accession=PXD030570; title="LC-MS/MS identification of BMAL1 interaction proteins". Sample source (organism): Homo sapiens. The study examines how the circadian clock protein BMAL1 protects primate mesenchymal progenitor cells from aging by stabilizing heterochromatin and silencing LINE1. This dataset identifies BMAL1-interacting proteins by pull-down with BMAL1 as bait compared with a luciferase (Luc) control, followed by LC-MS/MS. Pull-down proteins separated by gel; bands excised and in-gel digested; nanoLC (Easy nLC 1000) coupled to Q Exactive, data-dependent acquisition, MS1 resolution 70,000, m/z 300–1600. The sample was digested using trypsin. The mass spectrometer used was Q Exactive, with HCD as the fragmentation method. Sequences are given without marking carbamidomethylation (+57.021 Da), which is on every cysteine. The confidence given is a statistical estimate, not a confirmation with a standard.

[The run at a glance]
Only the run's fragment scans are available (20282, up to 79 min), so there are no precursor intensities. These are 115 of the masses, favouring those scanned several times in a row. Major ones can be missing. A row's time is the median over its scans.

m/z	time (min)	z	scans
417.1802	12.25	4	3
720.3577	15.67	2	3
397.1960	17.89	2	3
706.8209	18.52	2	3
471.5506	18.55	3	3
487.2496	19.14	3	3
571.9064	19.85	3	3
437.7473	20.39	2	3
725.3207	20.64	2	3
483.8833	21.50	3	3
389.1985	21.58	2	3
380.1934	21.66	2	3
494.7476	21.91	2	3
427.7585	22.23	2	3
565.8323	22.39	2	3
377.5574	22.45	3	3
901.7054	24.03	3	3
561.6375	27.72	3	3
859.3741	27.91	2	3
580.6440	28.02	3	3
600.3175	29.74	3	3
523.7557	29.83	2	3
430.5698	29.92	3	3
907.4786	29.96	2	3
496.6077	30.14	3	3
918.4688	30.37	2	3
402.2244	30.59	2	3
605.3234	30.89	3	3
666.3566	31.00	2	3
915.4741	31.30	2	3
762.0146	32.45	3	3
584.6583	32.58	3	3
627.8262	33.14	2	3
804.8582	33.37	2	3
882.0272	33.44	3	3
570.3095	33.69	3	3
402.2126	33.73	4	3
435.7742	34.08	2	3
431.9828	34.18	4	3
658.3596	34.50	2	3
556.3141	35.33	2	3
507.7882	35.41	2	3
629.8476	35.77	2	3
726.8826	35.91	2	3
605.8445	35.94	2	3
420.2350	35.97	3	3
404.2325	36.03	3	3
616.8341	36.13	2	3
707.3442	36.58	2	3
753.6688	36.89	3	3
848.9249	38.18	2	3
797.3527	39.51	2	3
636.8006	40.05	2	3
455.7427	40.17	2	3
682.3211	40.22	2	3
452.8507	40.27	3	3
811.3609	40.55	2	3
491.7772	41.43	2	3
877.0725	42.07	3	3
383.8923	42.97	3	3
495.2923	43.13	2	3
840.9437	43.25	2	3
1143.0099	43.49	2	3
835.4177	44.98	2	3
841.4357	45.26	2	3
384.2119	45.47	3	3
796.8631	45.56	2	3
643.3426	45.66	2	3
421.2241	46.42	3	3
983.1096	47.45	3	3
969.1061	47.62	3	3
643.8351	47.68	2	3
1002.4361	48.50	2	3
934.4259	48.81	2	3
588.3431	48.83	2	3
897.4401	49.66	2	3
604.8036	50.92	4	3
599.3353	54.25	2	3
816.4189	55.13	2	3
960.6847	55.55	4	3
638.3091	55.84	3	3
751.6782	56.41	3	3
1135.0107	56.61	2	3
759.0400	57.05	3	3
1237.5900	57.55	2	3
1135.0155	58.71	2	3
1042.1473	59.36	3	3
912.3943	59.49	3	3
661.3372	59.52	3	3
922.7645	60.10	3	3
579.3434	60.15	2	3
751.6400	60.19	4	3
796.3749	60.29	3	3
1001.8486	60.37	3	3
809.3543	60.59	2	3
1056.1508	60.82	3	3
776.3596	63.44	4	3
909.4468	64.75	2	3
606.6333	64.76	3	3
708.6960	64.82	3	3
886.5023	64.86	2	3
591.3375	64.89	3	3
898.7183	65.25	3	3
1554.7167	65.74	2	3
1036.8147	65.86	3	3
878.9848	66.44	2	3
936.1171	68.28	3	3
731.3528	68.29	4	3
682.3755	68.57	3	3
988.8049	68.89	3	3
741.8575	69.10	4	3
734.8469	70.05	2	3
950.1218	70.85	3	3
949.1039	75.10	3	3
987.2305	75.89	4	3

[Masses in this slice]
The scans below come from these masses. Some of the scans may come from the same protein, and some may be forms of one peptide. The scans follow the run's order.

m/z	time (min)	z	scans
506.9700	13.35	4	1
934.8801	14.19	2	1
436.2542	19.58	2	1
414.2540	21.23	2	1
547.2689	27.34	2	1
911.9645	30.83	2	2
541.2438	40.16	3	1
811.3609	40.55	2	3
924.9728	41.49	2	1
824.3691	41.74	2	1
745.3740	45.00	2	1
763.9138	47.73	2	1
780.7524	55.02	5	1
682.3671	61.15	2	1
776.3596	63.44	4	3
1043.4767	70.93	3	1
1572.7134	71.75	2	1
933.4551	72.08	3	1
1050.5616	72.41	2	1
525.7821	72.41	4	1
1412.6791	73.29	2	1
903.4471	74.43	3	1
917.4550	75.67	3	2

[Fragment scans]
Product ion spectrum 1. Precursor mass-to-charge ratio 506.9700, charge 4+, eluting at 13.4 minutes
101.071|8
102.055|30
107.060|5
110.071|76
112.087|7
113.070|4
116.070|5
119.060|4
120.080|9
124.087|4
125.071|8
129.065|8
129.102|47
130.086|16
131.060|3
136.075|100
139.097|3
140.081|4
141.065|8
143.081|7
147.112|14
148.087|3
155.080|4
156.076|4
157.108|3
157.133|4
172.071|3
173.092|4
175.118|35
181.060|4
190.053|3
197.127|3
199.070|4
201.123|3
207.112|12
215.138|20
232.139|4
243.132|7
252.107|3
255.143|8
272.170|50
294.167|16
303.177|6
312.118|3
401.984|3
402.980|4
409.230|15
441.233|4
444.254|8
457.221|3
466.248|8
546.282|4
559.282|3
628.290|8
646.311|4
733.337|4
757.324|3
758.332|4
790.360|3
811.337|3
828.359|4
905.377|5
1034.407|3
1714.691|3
Leading candidate: RHYNGEAYEDDEHHPR, almost certain
Protein: DnaJ homolog subfamily A member 1 (DNAJA1, P31689)
Peak annotations: 175.118 = y1+; 272.170 = y2+; 409.230 = y3+; 546.282 = y4+; 790.360 = y6+; 905.377 = y7+; 1034.407 = y8+; 294.167 = b2+; 457.221 = b3+; 628.290 = b5+; 757.324 = b6+; 828.359 = b7+; 157.108 = y1-H2O+; 255.143 = y2-NH3+; 1714.691 = y14-NH3+; 811.337 = b7-NH3+; 172.071 = int(NG); 102.055 = immonium E; 110.071 = immonium H; 112.087 = immonium R-NH3; 136.075 = immonium Y

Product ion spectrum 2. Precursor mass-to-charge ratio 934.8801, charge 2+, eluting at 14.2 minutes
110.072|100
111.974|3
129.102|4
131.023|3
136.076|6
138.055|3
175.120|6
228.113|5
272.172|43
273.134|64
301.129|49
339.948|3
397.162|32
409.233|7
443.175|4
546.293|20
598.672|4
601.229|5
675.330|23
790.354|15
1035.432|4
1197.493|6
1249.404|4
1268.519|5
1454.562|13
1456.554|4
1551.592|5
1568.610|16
Relative to scan 1, the neutral mass is about 156.11 Da lighter. The peaks in common include that scan's y1+, y2+, y3+, y4+ and y6+. Moved by the same mass: scan 1's b6+ to 601.229 (b5+ here).
Leading candidate: HYNGEAYEDDEHHPR, almost certain
Protein: DnaJ homolog subfamily A member 1 (DNAJA1, P31689)
Peak annotations: 175.120 = y1+; 272.172 = y2+; 409.233 = y3+; 546.293 = y4+; 675.330 = y5+; 790.354 = y6+; 1197.493 = y9+; 1268.519 = y10+; 1568.610 = y13+; 301.129 = b2+; 601.229 = b5+; 1551.592 = y13-NH3+; 397.162 = b3-H2O+; 273.134 = a2+; 110.072 = immonium H; 136.076 = immonium Y

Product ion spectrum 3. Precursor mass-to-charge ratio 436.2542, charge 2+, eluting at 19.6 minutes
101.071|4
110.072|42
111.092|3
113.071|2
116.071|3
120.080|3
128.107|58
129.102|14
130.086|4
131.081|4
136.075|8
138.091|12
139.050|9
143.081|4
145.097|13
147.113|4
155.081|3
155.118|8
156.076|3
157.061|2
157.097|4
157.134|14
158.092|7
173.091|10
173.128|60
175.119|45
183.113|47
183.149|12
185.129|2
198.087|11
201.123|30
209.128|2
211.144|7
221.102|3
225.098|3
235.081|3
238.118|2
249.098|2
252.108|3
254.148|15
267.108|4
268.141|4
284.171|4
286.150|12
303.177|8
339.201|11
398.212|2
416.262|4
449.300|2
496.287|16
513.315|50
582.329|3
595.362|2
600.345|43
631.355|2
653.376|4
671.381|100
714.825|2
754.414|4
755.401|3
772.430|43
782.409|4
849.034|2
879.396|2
Leading candidate: VTASPLQR, almost certain
Protein: Peroxisomal 2,4-dienoyl-CoA reductase [(3E)-enoyl-CoA-producing] (DECR2, Q9NUI1)
Peak annotations: 175.119 = y1+; 303.177 = y2+; 416.262 = y3+; 513.315 = y4+; 600.345 = y5+; 671.381 = y6+; 772.430 = y7+; 201.123 = b2+; 158.092 = y1-NH3+; 286.150 = y2-NH3+; 496.287 = y4-NH3+; 582.329 = y5-H2O+; 653.376 = y6-H2O+; 754.414 = y7-H2O+; 755.401 = y7-NH3+; 183.113 = b2-H2O+; 254.148 = b3-H2O+; 173.128 = a2+; 145.097 = int(TA-CO); 155.081 = int(TA-H2O); 173.091 = int(TA); 183.149 = int(PL-CO); 211.144 = int(PL); 339.201 = int(PLQ); 101.071 = immonium Q

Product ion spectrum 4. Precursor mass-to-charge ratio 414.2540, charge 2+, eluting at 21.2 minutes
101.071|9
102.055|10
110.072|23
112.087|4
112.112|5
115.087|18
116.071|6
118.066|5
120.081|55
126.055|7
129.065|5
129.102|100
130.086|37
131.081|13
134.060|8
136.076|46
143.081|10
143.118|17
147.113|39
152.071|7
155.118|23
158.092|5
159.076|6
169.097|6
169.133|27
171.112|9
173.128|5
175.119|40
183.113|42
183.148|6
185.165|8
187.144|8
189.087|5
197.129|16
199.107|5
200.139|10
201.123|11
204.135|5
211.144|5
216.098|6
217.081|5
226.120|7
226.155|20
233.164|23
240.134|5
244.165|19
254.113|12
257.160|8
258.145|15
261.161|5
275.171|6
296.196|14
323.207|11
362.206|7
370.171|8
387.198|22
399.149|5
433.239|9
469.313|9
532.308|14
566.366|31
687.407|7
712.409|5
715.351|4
Leading candidate: (+26.02)-VGLVASQK, highly likely
Protein: Lysosomal acid glucosylceramidase (GBA1, P04062)
Peak annotations: 147.113 = y1+; 275.171 = y2+; 362.206 = y3+; 433.239 = y4+; 532.308 = y5+; 183.113 = b2+; 296.196 = b3+; 129.102 = y1-H2O+; 130.086 = y1-NH3+; 257.160 = y2-H2O+; 258.145 = y2-NH3+; 155.118 = a2+; 101.071 = immonium Q

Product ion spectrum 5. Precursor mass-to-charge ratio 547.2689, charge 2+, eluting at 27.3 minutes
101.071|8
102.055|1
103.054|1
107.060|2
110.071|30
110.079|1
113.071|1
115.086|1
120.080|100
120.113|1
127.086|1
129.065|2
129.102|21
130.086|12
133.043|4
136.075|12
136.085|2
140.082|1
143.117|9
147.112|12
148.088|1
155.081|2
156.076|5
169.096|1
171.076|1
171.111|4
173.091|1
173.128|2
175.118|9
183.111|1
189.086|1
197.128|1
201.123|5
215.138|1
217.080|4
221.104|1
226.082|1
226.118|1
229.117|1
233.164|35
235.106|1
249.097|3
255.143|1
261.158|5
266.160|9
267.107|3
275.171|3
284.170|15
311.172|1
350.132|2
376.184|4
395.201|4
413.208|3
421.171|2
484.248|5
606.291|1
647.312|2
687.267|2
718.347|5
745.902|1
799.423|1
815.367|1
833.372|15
Leading candidate: FLDAYAEHK, almost certain
Protein: Lysosomal acid glucosylceramidase (GBA1, P04062)
Peak annotations: 147.112 = y1+; 284.170 = y2+; 413.208 = y3+; 484.248 = y4+; 647.312 = y5+; 718.347 = y6+; 833.372 = y7+; 261.158 = b2+; 376.184 = b3+; 129.102 = y1-H2O+; 130.086 = y1-NH3+; 266.160 = y2-H2O+; 395.201 = y3-H2O+; 815.367 = y7-H2O+; 233.164 = a2+; 201.123 = int(LD-CO); 229.117 = int(LD); 235.106 = int(AY); 249.097 = int(EH-H2O); 267.107 = int(EH); 350.132 = int(DAY); 421.171 = int(DAYA); 102.055 = immonium E; 110.071 = immonium H; 120.080 = immonium F; 136.075 = immonium Y

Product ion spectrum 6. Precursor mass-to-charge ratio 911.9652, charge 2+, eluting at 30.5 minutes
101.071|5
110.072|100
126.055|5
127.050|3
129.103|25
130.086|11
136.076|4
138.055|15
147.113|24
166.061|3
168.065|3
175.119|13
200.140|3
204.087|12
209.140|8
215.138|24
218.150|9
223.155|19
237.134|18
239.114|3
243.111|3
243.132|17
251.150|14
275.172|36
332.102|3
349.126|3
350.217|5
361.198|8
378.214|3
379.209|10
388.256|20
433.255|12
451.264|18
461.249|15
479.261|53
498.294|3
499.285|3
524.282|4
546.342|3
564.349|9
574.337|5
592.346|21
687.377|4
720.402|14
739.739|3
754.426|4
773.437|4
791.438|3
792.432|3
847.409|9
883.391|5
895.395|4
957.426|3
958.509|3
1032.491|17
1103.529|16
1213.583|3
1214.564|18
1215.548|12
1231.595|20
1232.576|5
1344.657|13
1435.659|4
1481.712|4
Leading candidate: EIVHIQAGQCGNQIGAK, about even / EIVHLQAGQCGNQIGAK, about even
The I/L forms fit the peaks equally well.
Protein: Tubulin beta chain (TUBB, P07437) (or a close relative)
Peak annotations, assuming the first: 147.113 = y1+; 218.150 = y2+; 275.172 = y3+; 388.256 = y4+; 687.377 = y7+; 847.409 = y8+; 1032.491 = y10+; 1103.529 = y11+; 1231.595 = y12+; 1344.657 = y13+; 1481.712 = y14+; 243.132 = b2+; 479.261 = b4+; 592.346 = b5+; 720.402 = b6+; 791.438 = b7+; 1435.659 = b13+; 129.103 = y1-H2O+; 130.086 = y1-NH3+; 200.140 = y2-H2O+; 499.285 = y5-NH3+; 1214.564 = y12-NH3+; 461.249 = b4-H2O+; 574.337 = b5-H2O+; 773.437 = b7-H2O+; 958.509 = b9-H2O+; 215.138 = a2+; 451.264 = a4+; 564.349 = a5+; 209.140 = int(VH-CO); 223.155 = int(HI-CO); 237.134 = int(VH); 251.150 = int(HI); 332.102 = int(CGN); 350.217 = int(IVH); 379.209 = int(HIQ); 101.071 = immonium Q; 110.072 = immonium H

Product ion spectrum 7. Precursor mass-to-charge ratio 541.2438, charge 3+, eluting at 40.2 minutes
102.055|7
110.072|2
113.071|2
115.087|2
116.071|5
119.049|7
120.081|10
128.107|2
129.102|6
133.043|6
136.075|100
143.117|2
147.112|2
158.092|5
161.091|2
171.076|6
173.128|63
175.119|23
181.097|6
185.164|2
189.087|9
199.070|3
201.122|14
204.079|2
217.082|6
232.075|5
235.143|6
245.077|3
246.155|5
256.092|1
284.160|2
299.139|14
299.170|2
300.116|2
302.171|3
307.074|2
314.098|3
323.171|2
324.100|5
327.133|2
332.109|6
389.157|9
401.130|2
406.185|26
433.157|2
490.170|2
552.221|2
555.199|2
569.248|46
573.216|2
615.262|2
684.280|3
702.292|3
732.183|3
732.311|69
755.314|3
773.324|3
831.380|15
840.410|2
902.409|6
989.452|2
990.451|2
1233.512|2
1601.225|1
Leading candidate: SLTSEDSAVYYCAR, almost certain
Peak annotations: 175.119 = y1+; 246.155 = y2+; 406.185 = y3+; 569.248 = y4+; 732.311 = y5+; 831.380 = y6+; 902.409 = y7+; 989.452 = y8+; 1233.512 = y10+; 201.122 = b2+; 302.171 = b3+; 158.092 = y1-NH3+; 389.157 = y3-NH3+; 552.221 = y4-NH3+; 284.160 = b3-H2O+; 615.262 = b6-H2O+; 702.292 = b7-H2O+; 773.324 = b8-H2O+; 173.128 = a2+; 161.091 = int(TS-CO); 171.076 = int(TS-H2O); 189.087 = int(TS); 199.070 = int(SE-H2O); 204.079 = int(CA-CO); 217.082 = int(SE); 232.075 = int(CA); 245.077 = int(ED); 299.139 = int(YY-CO); 314.098 = int(SED-H2O); 324.100 = int(YC); 327.133 = int(YY); 332.109 = int(SED); 433.157 = int(TSED); 102.055 = immonium E; 133.043 = immonium C(cam); 136.075 = immonium Y

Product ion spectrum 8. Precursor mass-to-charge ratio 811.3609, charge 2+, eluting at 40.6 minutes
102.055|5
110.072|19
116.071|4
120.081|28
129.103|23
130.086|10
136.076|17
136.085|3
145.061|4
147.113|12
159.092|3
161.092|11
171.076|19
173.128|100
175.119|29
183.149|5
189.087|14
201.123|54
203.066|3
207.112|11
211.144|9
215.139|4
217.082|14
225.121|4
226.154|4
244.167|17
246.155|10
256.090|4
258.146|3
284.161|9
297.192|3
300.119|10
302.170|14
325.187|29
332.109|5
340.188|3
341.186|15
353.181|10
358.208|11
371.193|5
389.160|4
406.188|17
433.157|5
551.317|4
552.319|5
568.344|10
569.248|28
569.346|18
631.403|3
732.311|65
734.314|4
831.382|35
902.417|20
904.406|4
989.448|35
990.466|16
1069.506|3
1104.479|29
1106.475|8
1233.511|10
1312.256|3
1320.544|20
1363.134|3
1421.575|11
The same neutral mass as scan 7, in a different charge state and at about the same time. Recurring here: that scan's y2+, y3+, y4+, y5+, y6+, y7+, y8+ and y10+.
Leading candidate: SLTSEDSAVYYCAR, almost certain
Peak annotations: 175.119 = y1+; 246.155 = y2+; 406.188 = y3+; 569.248 = y4+; 732.311 = y5+; 831.382 = y6+; 902.417 = y7+; 989.448 = y8+; 1104.479 = y9+; 1233.511 = y10+; 1320.544 = y11+; 201.123 = b2+; 302.170 = b3+; 389.160 = y3-NH3+; 284.161 = b3-H2O+; 371.193 = b4-H2O+; 173.128 = a2+; 161.092 = int(TS-CO); 171.076 = int(TS-H2O); 189.087 = int(TS); 203.066 = int(DS); 215.139 = int(LT); 217.082 = int(SE); 258.146 = int(SAV); 332.109 = int(SED); 433.157 = int(TSED); 102.055 = immonium E; 136.076 = immonium Y

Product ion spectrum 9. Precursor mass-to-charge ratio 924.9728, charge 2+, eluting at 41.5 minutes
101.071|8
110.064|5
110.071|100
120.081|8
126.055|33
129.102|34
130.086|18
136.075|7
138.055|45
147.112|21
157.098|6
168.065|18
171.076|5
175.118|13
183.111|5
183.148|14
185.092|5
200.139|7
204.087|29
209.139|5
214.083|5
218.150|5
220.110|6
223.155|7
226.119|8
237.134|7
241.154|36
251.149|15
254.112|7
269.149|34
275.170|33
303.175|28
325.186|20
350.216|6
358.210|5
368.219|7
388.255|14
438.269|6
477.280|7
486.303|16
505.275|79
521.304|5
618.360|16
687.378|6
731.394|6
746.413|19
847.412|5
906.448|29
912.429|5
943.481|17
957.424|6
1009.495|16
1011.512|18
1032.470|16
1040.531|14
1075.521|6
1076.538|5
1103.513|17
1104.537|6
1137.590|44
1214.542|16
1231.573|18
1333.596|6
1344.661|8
Leading candidate: (+26.02)-EIVHIQAGQCGNQIGAK, about even / (+26.02)-EIVHLQAGQCGNQIGAK, about even
The I/L forms fit the peaks equally well.
Protein: Tubulin beta chain (TUBB, P07437) (or a close relative)
Peak annotations, assuming the first: 147.112 = y1+; 218.150 = y2+; 275.170 = y3+; 388.255 = y4+; 687.378 = y7+; 847.412 = y8+; 1032.470 = y10+; 1103.513 = y11+; 1231.573 = y12+; 1344.661 = y13+; 269.149 = b2+; 368.219 = b3+; 505.275 = b4+; 618.360 = b5+; 746.413 = b6+; 129.102 = y1-H2O+; 130.086 = y1-NH3+; 200.139 = y2-H2O+; 1214.542 = y12-NH3+; 241.154 = a2+; 477.280 = a4+; 209.139 = int(VH-CO); 223.155 = int(HI-CO); 237.134 = int(VH); 251.149 = int(HI); 350.216 = int(IVH); 101.071 = immonium Q; 110.071 = immonium H

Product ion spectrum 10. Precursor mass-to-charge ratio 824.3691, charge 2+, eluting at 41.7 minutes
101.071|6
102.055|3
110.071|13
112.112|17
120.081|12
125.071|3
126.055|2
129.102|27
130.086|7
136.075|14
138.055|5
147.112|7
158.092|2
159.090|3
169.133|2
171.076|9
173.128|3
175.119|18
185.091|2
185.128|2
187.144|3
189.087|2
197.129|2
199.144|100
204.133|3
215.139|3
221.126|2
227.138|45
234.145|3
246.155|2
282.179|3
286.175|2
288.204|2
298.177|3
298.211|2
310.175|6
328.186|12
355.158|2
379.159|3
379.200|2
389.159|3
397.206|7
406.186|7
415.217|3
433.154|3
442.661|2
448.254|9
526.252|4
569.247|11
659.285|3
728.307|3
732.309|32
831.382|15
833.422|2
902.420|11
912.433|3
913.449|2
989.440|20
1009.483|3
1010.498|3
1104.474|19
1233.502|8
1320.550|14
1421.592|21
Compared with scan 7, this peptide measures about 26.01 Da heavier. The peaks in common include that scan's y2+, y3+, y4+, y5+, y6+, y7+, y8+ and y10+. Shifted by that mass: that scan's b2+ to 227.138, b3+ to 328.186.
Leading candidate: (+26.02)-SLTSEDSAVYYCAR, more likely than not
Peak annotations: 175.119 = y1+; 246.155 = y2+; 406.186 = y3+; 569.247 = y4+; 732.309 = y5+; 831.382 = y6+; 902.420 = y7+; 989.440 = y8+; 1104.474 = y9+; 1233.502 = y10+; 1320.550 = y11+; 1421.592 = y12+; 227.138 = b2+; 328.186 = b3+; 415.217 = b4+; 659.285 = b6+; 158.092 = y1-NH3+; 389.159 = y3-NH3+; 310.175 = b3-H2O+; 397.206 = b4-H2O+; 526.252 = b5-H2O+; 728.307 = b7-H2O+; 199.144 = a2+; 171.076 = int(TS-H2O); 187.144 = int(LT-CO); 189.087 = int(TS); 197.129 = int(LT-H2O); 215.139 = int(LT); 433.154 = int(TSED); 102.055 = immonium E; 136.075 = immonium Y

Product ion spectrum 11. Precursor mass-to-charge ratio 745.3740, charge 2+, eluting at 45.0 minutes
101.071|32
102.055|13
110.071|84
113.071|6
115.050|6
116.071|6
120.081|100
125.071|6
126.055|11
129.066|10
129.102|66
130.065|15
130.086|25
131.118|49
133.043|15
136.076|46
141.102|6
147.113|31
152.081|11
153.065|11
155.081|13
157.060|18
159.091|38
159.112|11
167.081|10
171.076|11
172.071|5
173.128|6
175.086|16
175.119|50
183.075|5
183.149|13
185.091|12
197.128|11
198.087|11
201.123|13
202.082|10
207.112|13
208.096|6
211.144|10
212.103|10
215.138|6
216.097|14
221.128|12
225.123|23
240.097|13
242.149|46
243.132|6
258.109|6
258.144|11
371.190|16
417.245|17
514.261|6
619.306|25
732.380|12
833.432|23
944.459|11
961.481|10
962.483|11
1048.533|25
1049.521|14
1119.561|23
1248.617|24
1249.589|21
Leading candidate: LQEASQTISDLER, highly likely
Protein: Protein-lysine N-methyltransferase SMYD4 (SMYD4, Q8IYR2)
Peak annotations: 175.119 = y1+; 417.245 = y3+; 619.306 = y5+; 732.380 = y6+; 833.432 = y7+; 961.481 = y8+; 1048.533 = y9+; 1119.561 = y10+; 1248.617 = y11+; 242.149 = b2+; 371.190 = b3+; 514.261 = y4-H2O+; 944.459 = y8-NH3+; 225.123 = b2-NH3+; 101.071 = immonium Q; 102.055 = immonium E; 962.483 = y8+ isotope

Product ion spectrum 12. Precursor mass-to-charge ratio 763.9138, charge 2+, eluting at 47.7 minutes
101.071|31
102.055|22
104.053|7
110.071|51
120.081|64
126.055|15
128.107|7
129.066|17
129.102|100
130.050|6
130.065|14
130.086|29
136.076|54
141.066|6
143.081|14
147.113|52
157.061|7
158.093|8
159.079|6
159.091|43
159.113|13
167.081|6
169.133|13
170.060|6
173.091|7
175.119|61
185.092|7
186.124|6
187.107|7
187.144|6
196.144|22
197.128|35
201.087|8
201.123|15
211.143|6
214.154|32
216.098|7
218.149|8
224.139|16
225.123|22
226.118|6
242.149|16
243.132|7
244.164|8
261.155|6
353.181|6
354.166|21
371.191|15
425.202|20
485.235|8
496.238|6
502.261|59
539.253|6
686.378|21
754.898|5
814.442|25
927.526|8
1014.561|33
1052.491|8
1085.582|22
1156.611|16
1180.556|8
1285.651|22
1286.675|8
Leading candidate: QLEAASLQAIPTER, almost certain
Protein: Protein-lysine N-methyltransferase SMYD4 (SMYD4, Q8IYR2)
Peak annotations: 175.119 = y1+; 502.261 = y4+; 686.378 = y6+; 814.442 = y7+; 927.526 = y8+; 1014.561 = y9+; 1085.582 = y10+; 1156.611 = y11+; 1285.651 = y12+; 242.149 = b2+; 371.191 = b3+; 158.093 = y1-NH3+; 485.235 = y4-NH3+; 224.139 = b2-H2O+; 225.123 = b2-NH3+; 353.181 = b3-H2O+; 354.166 = b3-NH3+; 425.202 = b4-NH3+; 496.238 = b5-NH3+; 101.071 = a1+; 214.154 = a2+; 754.898 = prec-H2O++; 102.055 = immonium E

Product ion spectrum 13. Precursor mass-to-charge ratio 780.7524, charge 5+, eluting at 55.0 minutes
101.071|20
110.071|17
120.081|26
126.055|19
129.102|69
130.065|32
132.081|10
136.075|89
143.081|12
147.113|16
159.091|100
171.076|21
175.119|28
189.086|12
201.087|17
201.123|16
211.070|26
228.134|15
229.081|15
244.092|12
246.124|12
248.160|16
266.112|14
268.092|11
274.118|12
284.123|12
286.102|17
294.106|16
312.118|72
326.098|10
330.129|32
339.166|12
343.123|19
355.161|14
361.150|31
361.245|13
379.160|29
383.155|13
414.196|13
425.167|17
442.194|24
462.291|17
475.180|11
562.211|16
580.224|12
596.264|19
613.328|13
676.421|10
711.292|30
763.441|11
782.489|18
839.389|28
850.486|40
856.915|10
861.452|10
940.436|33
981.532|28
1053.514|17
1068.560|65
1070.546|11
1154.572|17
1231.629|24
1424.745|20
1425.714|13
Leading candidate: unknown

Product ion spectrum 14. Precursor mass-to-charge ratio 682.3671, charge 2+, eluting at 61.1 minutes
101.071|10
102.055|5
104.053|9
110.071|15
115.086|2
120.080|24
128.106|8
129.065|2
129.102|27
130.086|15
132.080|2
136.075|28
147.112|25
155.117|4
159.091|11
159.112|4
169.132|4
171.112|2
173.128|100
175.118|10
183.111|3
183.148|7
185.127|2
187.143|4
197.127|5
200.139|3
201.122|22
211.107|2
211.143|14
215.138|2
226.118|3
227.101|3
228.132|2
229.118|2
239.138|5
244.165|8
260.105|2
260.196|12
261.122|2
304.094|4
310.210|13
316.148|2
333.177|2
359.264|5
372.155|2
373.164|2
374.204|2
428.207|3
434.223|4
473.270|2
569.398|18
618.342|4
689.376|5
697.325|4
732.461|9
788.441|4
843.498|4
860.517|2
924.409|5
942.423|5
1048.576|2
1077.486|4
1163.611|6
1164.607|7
Leading candidate: SIDGMQYPIVIK, almost certain
Protein: L-2-hydroxyglutarate dehydrogenase, mitochondrial (L2HGDH, Q9H9P8)
Peak annotations: 147.112 = y1+; 260.196 = y2+; 359.264 = y3+; 569.398 = y5+; 732.461 = y6+; 860.517 = y7+; 1048.576 = y9+; 1163.611 = y10+; 201.122 = b2+; 316.148 = b3+; 129.102 = y1-H2O+; 130.086 = y1-NH3+; 843.498 = y7-NH3+; 183.111 = b2-H2O+; 173.128 = a2+; 183.148 = int(PI-CO); 211.143 = int(PI); 229.118 = int(ID); 260.105 = int(MQ); 261.122 = int(YP); 304.094 = int(DGM); 310.210 = int(PIV); 374.204 = int(YPI); 473.270 = int(YPIV); 101.071 = immonium Q; 104.053 = immonium M; 136.075 = immonium Y; 1164.607 = y10+ isotope

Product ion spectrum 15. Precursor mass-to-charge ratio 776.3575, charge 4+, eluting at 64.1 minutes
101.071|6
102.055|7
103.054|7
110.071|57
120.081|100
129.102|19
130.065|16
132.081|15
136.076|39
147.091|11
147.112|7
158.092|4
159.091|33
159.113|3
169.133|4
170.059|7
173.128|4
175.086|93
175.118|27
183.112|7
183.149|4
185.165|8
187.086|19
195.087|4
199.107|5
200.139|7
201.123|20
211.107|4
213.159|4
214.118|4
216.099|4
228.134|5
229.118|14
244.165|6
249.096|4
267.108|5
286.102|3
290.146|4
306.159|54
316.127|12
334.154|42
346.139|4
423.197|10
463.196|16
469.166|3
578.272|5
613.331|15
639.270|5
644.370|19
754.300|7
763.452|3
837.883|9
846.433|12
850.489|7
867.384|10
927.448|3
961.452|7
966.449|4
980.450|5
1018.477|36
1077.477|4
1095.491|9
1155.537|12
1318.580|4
Leading candidate: FWEVISDEHGIDPTGTYHGDSDLQLDR, highly likely
Protein: Tubulin beta chain (TUBB, P07437)
Peak annotations: 175.118 = y1+; 290.146 = y2+; 644.370 = y5+; 846.433 = y7+; 961.452 = y8+; 1018.477 = y9+; 1155.537 = y10+; 578.272 = y10++; 837.883 = y15++; 980.450 = y18++; 334.154 = b2+; 463.196 = b3+; 158.092 = y1-NH3+; 306.159 = a2+; 173.128 = int(IS-CO); 183.112 = int(IS-H2O); 185.165 = int(VI-CO); 195.087 = int(HG); 199.107 = int(PT); 201.123 = int(IS); 211.107 = int(EV-H2O); 213.159 = int(VI); 229.118 = int(EV); 249.096 = int(EH-H2O); 267.108 = int(EH); 316.127 = int(WE); 423.197 = int(HGID); 469.166 = int(SDEH); 101.071 = immonium Q; 102.055 = immonium E; 110.071 = immonium H; 120.081 = immonium F; 136.076 = immonium Y; 159.091 = immonium W

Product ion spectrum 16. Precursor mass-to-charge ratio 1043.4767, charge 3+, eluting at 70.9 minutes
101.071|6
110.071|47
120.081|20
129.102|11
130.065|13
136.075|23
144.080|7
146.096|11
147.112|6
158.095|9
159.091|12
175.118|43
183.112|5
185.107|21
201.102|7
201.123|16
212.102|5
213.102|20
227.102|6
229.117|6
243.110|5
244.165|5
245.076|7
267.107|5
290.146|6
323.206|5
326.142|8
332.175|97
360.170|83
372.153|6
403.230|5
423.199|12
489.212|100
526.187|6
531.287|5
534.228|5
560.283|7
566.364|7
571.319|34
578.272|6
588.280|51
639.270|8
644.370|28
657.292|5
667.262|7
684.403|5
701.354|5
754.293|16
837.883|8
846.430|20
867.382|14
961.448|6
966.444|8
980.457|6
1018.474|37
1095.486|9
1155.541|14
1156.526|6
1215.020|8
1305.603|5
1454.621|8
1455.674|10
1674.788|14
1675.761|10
Relative to scan 15, the neutral mass is about 26.01 Da heavier. The peaks in common include that scan's y5+, y7+, y8+, y9+, y10+, y10++, y15++ and y18++. Shifted by that mass: scan 15's b2+ to 360.170, b3+ to 489.212.
Leading candidate: (+26.02)-FWEVISDEHGIDPTGTYHGDSDLQLDR, highly likely
Protein: Tubulin beta chain (TUBB, P07437)
Peak annotations: 175.118 = y1+; 290.146 = y2+; 403.230 = y3+; 531.287 = y4+; 644.370 = y5+; 846.430 = y7+; 961.448 = y8+; 1018.474 = y9+; 1155.541 = y10+; 578.272 = y10++; 837.883 = y15++; 980.457 = y18++; 360.170 = b2+; 489.212 = b3+; 588.280 = b4+; 146.096 = a1+; 332.175 = a2+; 560.283 = a4+; 183.112 = int(IS-H2O); 201.123 = int(IS); 229.117 = int(EV); 245.076 = int(DE); 267.107 = int(EH); 423.199 = int(HGID); 101.071 = immonium Q; 110.071 = immonium H; 120.081 = immonium F; 136.075 = immonium Y; 159.091 = immonium W

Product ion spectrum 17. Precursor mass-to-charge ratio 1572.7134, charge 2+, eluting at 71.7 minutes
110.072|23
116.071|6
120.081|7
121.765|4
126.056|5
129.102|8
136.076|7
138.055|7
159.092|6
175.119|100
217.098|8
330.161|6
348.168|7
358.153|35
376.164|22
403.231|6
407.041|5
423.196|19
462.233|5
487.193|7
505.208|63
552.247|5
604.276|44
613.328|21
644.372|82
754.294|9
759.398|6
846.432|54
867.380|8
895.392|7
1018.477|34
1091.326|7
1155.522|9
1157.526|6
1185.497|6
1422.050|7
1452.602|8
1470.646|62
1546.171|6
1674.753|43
Leading candidate: (+42.01)-FWEVISDEHGIDPTGTYHGDSDLQLDR, less likely
Protein: Tubulin beta chain (TUBB, P07437), if the peptide is right
Peak annotations: 175.119 = y1+; 403.231 = y3+; 644.372 = y5+; 759.398 = y6+; 846.432 = y7+; 1018.477 = y9+; 1155.522 = y10+; 1674.753 = y15+; 895.392 = y16++; 376.164 = b2+; 505.208 = b3+; 604.276 = b4+; 1470.646 = b12+; 358.153 = b2-H2O+; 487.193 = b3-H2O+; 348.168 = a2+; 423.196 = int(HGID); 110.072 = immonium H; 120.081 = immonium F; 136.076 = immonium Y; 159.092 = immonium W

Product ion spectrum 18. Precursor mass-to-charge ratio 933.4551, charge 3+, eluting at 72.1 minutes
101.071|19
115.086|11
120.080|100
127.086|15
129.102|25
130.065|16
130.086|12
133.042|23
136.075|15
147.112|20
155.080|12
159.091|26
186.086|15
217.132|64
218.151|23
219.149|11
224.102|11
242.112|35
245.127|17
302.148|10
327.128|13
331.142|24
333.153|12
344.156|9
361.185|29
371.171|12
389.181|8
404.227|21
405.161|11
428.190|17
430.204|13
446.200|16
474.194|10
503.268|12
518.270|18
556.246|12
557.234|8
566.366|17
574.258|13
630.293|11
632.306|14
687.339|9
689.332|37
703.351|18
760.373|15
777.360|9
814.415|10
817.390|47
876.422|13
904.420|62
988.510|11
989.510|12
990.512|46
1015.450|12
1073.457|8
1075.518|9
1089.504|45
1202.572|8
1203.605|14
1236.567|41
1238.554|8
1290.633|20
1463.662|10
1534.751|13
Leading candidate: SGPFGQIFRPDNFVFGQSGAGNNWAK, about even / SGPFGQLFRPDNFVFGQSGAGNNWAK, about even
The I/L forms fit the peaks equally well.
Protein: Tubulin beta chain (TUBB, P07437) (or a close relative)
Peak annotations, assuming the first: 147.112 = y1+; 218.151 = y2+; 404.227 = y3+; 518.270 = y4+; 632.306 = y5+; 689.332 = y6+; 760.373 = y7+; 817.390 = y8+; 904.420 = y9+; 1089.504 = y11+; 1236.567 = y12+; 242.112 = b3+; 389.181 = b4+; 446.200 = b5+; 574.258 = b6+; 687.339 = b7+; 990.512 = b9+; 1202.572 = b11+; 129.102 = y1-H2O+; 130.086 = y1-NH3+; 1015.450 = y10-NH3+; 224.102 = b3-H2O+; 371.171 = b4-H2O+; 428.190 = b5-H2O+; 556.246 = b6-H2O+; 557.234 = b6-NH3+; 361.185 = a4+; 127.086 = int(GP-CO); 155.080 = int(GP); 186.086 = int(GQ); 217.132 = int(PF-CO); 245.127 = int(PF); 302.148 = int(GPF); 327.128 = int(PDN); 333.153 = int(FGQ); 344.156 = int(QSGA); 430.204 = int(PFGQ); 474.194 = int(PDNF); 101.071 = immonium Q; 120.080 = immonium F; 159.091 = immonium W
Likely co-fragmented peptide: AVCMLSNTTAIAEAWAR/2 at m/z 932.95, with 331.142 = b3+; 503.268 = y4+; 703.351 = y6+; 988.510 = y9+; 1203.605 = y11+; 1290.633 = y12+; 1534.751 = y14+

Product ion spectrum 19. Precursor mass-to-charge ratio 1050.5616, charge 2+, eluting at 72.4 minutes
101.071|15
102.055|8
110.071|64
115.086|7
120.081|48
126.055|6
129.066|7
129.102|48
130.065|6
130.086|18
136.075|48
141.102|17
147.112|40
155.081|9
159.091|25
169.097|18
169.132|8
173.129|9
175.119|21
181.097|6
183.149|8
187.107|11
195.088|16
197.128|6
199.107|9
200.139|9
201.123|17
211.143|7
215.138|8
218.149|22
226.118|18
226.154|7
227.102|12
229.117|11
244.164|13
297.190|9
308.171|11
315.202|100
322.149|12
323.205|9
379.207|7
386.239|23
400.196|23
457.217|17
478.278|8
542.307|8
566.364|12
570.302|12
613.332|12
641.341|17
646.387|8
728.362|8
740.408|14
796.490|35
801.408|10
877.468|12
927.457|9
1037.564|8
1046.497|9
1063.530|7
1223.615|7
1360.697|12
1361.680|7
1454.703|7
Leading candidate: YVHGIAVHWYLDFLAPAK, almost certain
Protein: Lysosomal acid glucosylceramidase (GBA1, P04062)
Peak annotations: 147.112 = y1+; 218.149 = y2+; 315.202 = y3+; 386.239 = y4+; 646.387 = y6+; 1037.564 = y9+; 1360.697 = y11+; 400.196 = b3+; 457.217 = b4+; 570.302 = b5+; 641.341 = b6+; 740.408 = b7+; 877.468 = b8+; 1063.530 = b9+; 1454.703 = b12+; 129.102 = y1-H2O+; 130.086 = y1-NH3+; 200.139 = y2-H2O+; 201.123 = y2-NH3+; 297.190 = y3-H2O+; 542.307 = a5+; 141.102 = int(AP-CO); 169.097 = int(AP); 195.088 = int(HG); 229.117 = int(LD); 308.171 = int(HGI); 379.207 = int(HGIA); 110.071 = immonium H; 120.081 = immonium F; 136.075 = immonium Y; 159.091 = immonium W

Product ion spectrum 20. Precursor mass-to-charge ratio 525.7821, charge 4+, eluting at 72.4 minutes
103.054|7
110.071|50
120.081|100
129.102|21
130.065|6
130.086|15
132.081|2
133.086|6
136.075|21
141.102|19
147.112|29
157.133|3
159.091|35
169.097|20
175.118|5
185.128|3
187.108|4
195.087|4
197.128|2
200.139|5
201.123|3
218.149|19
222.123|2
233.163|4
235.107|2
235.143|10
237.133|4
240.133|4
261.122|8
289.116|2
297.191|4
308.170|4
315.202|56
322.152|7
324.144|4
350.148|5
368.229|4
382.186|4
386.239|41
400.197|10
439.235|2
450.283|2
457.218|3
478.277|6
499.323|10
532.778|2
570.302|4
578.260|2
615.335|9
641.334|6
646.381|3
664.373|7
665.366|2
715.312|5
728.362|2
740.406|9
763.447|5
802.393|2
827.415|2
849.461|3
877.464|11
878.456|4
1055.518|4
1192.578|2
Same neutral mass as scan 19, in a different charge state and at about the same time. Shared peaks include scan 19's b5+, b6+, b7+, b8+, y1+, y2+, y3+ and y4+.
Leading candidate: YVHGIAVHWYLDFLAPAK, almost certain
Protein: Lysosomal acid glucosylceramidase (GBA1, P04062)
Peak annotations: 147.112 = y1+; 218.149 = y2+; 315.202 = y3+; 386.239 = y4+; 499.323 = y5+; 400.197 = b3+; 457.218 = b4+; 570.302 = b5+; 641.334 = b6+; 740.406 = b7+; 877.464 = b8+; 439.235 = b8++; 129.102 = y1-H2O+; 130.086 = y1-NH3+; 200.139 = y2-H2O+; 201.123 = y2-NH3+; 297.191 = y3-H2O+; 368.229 = y4-H2O+; 382.186 = b3-H2O+; 235.143 = a2+; 141.102 = int(AP-CO); 157.133 = int(IA-CO); 169.097 = int(AP); 185.128 = int(IA); 195.087 = int(HG); 237.133 = int(VH); 240.133 = int(APA); 308.170 = int(HGI); 322.152 = int(WY-CO); 324.144 = int(HW); 350.148 = int(WY); 578.260 = int(WYLD); 110.071 = immonium H; 120.081 = immonium F; 136.075 = immonium Y; 159.091 = immonium W

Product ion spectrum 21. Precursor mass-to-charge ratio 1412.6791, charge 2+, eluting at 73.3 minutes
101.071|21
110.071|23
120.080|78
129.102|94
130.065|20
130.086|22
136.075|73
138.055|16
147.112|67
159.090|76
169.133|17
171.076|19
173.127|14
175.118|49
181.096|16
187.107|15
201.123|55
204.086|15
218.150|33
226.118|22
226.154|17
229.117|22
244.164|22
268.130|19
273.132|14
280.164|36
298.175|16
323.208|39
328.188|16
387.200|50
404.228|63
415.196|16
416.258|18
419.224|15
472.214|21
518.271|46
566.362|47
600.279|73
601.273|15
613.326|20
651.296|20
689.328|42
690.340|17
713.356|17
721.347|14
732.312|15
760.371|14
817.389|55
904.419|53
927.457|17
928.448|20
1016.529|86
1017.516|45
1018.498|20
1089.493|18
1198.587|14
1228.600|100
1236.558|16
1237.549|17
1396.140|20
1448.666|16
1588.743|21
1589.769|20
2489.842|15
Leading candidate: (+26.02)-SGPFGQIFRPDNFVFGQSGAGNNWAK, about even / (+26.02)-SGPFGQLFRPDNFVFGQSGAGNNWAK, about even
The I/L forms fit the peaks equally well.
Protein: Tubulin beta chain (TUBB, P07437) (or a close relative)
Peak annotations, assuming the first: 147.112 = y1+; 218.150 = y2+; 404.228 = y3+; 518.271 = y4+; 689.328 = y6+; 760.371 = y7+; 817.389 = y8+; 904.419 = y9+; 1089.493 = y11+; 1236.558 = y12+; 171.076 = b2+; 268.130 = b3+; 415.196 = b4+; 472.214 = b5+; 600.279 = b6+; 713.356 = b7+; 1016.529 = b9+; 1228.600 = b11+; 129.102 = y1-H2O+; 130.086 = y1-NH3+; 201.123 = y2-NH3+; 387.200 = y3-NH3+; 101.071 = immonium Q; 120.080 = immonium F; 159.090 = immonium W

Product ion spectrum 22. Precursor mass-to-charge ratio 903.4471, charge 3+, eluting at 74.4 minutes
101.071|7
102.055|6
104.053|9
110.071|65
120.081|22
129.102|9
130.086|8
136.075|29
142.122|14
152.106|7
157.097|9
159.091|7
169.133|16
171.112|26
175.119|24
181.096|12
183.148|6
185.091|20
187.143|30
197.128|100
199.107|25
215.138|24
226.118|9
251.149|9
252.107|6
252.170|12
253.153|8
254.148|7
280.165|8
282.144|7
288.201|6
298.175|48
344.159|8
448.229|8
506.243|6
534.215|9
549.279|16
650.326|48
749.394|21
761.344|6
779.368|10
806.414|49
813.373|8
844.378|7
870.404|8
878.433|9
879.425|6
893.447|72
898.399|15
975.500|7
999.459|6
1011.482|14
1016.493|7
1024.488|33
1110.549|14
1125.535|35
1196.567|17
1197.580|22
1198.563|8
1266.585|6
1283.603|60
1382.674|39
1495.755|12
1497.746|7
Leading candidate: LTTPTYGDLNHLVSATMSGVTTCLR, almost certain
Protein: Tubulin beta chain (TUBB, P07437) (or a close relative)
Peak annotations: 175.119 = y1+; 288.201 = y2+; 448.229 = y3+; 549.279 = y4+; 650.326 = y5+; 749.394 = y6+; 806.414 = y7+; 893.447 = y8+; 1024.488 = y9+; 1125.535 = y10+; 1196.567 = y11+; 1283.603 = y12+; 1382.674 = y13+; 1495.755 = y14+; 1016.493 = y19++; 215.138 = b2+; 1266.585 = y12-NH3+; 197.128 = b2-H2O+; 298.175 = b3-H2O+; 187.143 = a2+; 129.102 = int(GV-CO); 157.097 = int(GV); 171.112 = int(TP-CO); 181.096 = int(TP-H2O); 199.107 = int(TP); 251.149 = int(HL); 252.107 = int(NH); 534.215 = int(PTYGD); 104.053 = immonium M; 110.071 = immonium H; 136.075 = immonium Y; 1197.580 = y11+ isotope

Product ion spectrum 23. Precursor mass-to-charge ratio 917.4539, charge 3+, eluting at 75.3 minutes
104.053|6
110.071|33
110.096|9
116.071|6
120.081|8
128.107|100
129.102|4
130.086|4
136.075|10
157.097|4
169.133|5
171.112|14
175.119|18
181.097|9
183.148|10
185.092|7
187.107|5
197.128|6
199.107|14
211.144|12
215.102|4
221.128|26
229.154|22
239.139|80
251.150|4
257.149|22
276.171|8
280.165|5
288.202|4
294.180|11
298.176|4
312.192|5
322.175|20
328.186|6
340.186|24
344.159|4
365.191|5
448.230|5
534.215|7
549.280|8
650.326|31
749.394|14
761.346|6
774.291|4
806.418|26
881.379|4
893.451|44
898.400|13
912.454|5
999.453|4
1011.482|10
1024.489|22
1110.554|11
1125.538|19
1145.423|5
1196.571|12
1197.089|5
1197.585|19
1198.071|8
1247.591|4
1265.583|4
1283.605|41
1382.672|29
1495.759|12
Leading candidate: (+26.02)-LTTPTYGDLNH(+15.99)LVSATMSGVTTCLR, less likely / (+26.02)-LTTP(+15.99)TYGDLNHLVSATMSGVTTCLR, less likely
Localization is not certain.
Protein: Tubulin beta chain (TUBB, P07437) (or a close relative), if the peptide is right
Peak annotations, assuming the first: 175.119 = y1+; 288.202 = y2+; 448.230 = y3+; 549.280 = y4+; 650.326 = y5+; 749.394 = y6+; 806.418 = y7+; 893.451 = y8+; 1024.489 = y9+; 1125.538 = y10+; 1196.571 = y11+; 1283.605 = y12+; 1382.672 = y13+; 1495.759 = y14+; 1265.583 = y12-H2O+; 534.215 = int(PTYGD); 104.053 = immonium M; 110.071 = immonium H; 136.075 = immonium Y

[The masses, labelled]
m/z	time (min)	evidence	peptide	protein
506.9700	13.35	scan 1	RHYNGEAYEDDEHHPR	DNAJA1
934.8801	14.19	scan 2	HYNGEAYEDDEHHPR	DNAJA1
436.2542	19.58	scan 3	VTASPLQR	DECR2
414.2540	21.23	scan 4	(+26.02)-VGLVASQK	GBA1
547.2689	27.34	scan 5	FLDAYAEHK	GBA1
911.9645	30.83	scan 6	EIVHIQAGQCGNQIGAK (I or L uncertain)	TUBB (or a close relative)
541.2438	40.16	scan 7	SLTSEDSAVYYCAR	-
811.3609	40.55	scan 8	SLTSEDSAVYYCAR	-
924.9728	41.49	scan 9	(+26.02)-EIVHIQAGQCGNQIGAK (I or L uncertain)	TUBB (or a close relative)
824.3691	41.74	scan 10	(+26.02)-SLTSEDSAVYYCAR (uncertain)	-
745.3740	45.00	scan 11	LQEASQTISDLER	SMYD4
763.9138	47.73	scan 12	QLEAASLQAIPTER	SMYD4
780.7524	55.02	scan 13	unlabelled	-
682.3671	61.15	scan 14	SIDGMQYPIVIK	L2HGDH
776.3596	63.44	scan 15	FWEVISDEHGIDPTGTYHGDSDLQLDR	TUBB
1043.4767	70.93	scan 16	(+26.02)-FWEVISDEHGIDPTGTYHGDSDLQLDR	TUBB
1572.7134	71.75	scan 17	(+42.01)-FWEVISDEHGIDPTGTYHGDSDLQLDR (only a guess)	TUBB, if the peptide is right
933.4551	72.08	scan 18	SGPFGQIFRPDNFVFGQSGAGNNWAK (I or L uncertain)	TUBB (or a close relative)
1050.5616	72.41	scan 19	YVHGIAVHWYLDFLAPAK	GBA1
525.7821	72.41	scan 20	YVHGIAVHWYLDFLAPAK	GBA1
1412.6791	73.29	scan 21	(+26.02)-SGPFGQIFRPDNFVFGQSGAGNNWAK (I or L uncertain)	TUBB (or a close relative)
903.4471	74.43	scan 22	LTTPTYGDLNHLVSATMSGVTTCLR	TUBB (or a close relative)
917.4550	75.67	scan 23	(+26.02)-LTTPTYGDLNH(+15.99)LVSATMSGVTTCLR (only a guess)	TUBB (or a close relative), if the peptide is right

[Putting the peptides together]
- Scans 1 and 2: 2 peptides of DnaJ homolog subfamily A member 1 (DNAJA1, P31689). These scans cover residues 374-389 of its 397 residues.
- Scans 4, 5, 19 and 20: 3 peptides of Lysosomal acid glucosylceramidase (GBA1, P04062). These scans cover residues 255-263, 343-360 and 473-480 of its 536 residues.
- Scans 6, 9, 15, 16, 18, 21 and 22: 4 peptides of Tubulin beta chain (TUBB, P07437). These scans cover residues 3-46, 78-103 and 217-241 of its 444 residues. 3 of the peptides could also come from a close relative. Scans 17 and 23 may belong here too.
- Scans 11 and 12: 2 peptides of Protein-lysine N-methyltransferase SMYD4 (SMYD4, Q8IYR2). These scans cover residues 159-171 and 453-466 of its 804 residues.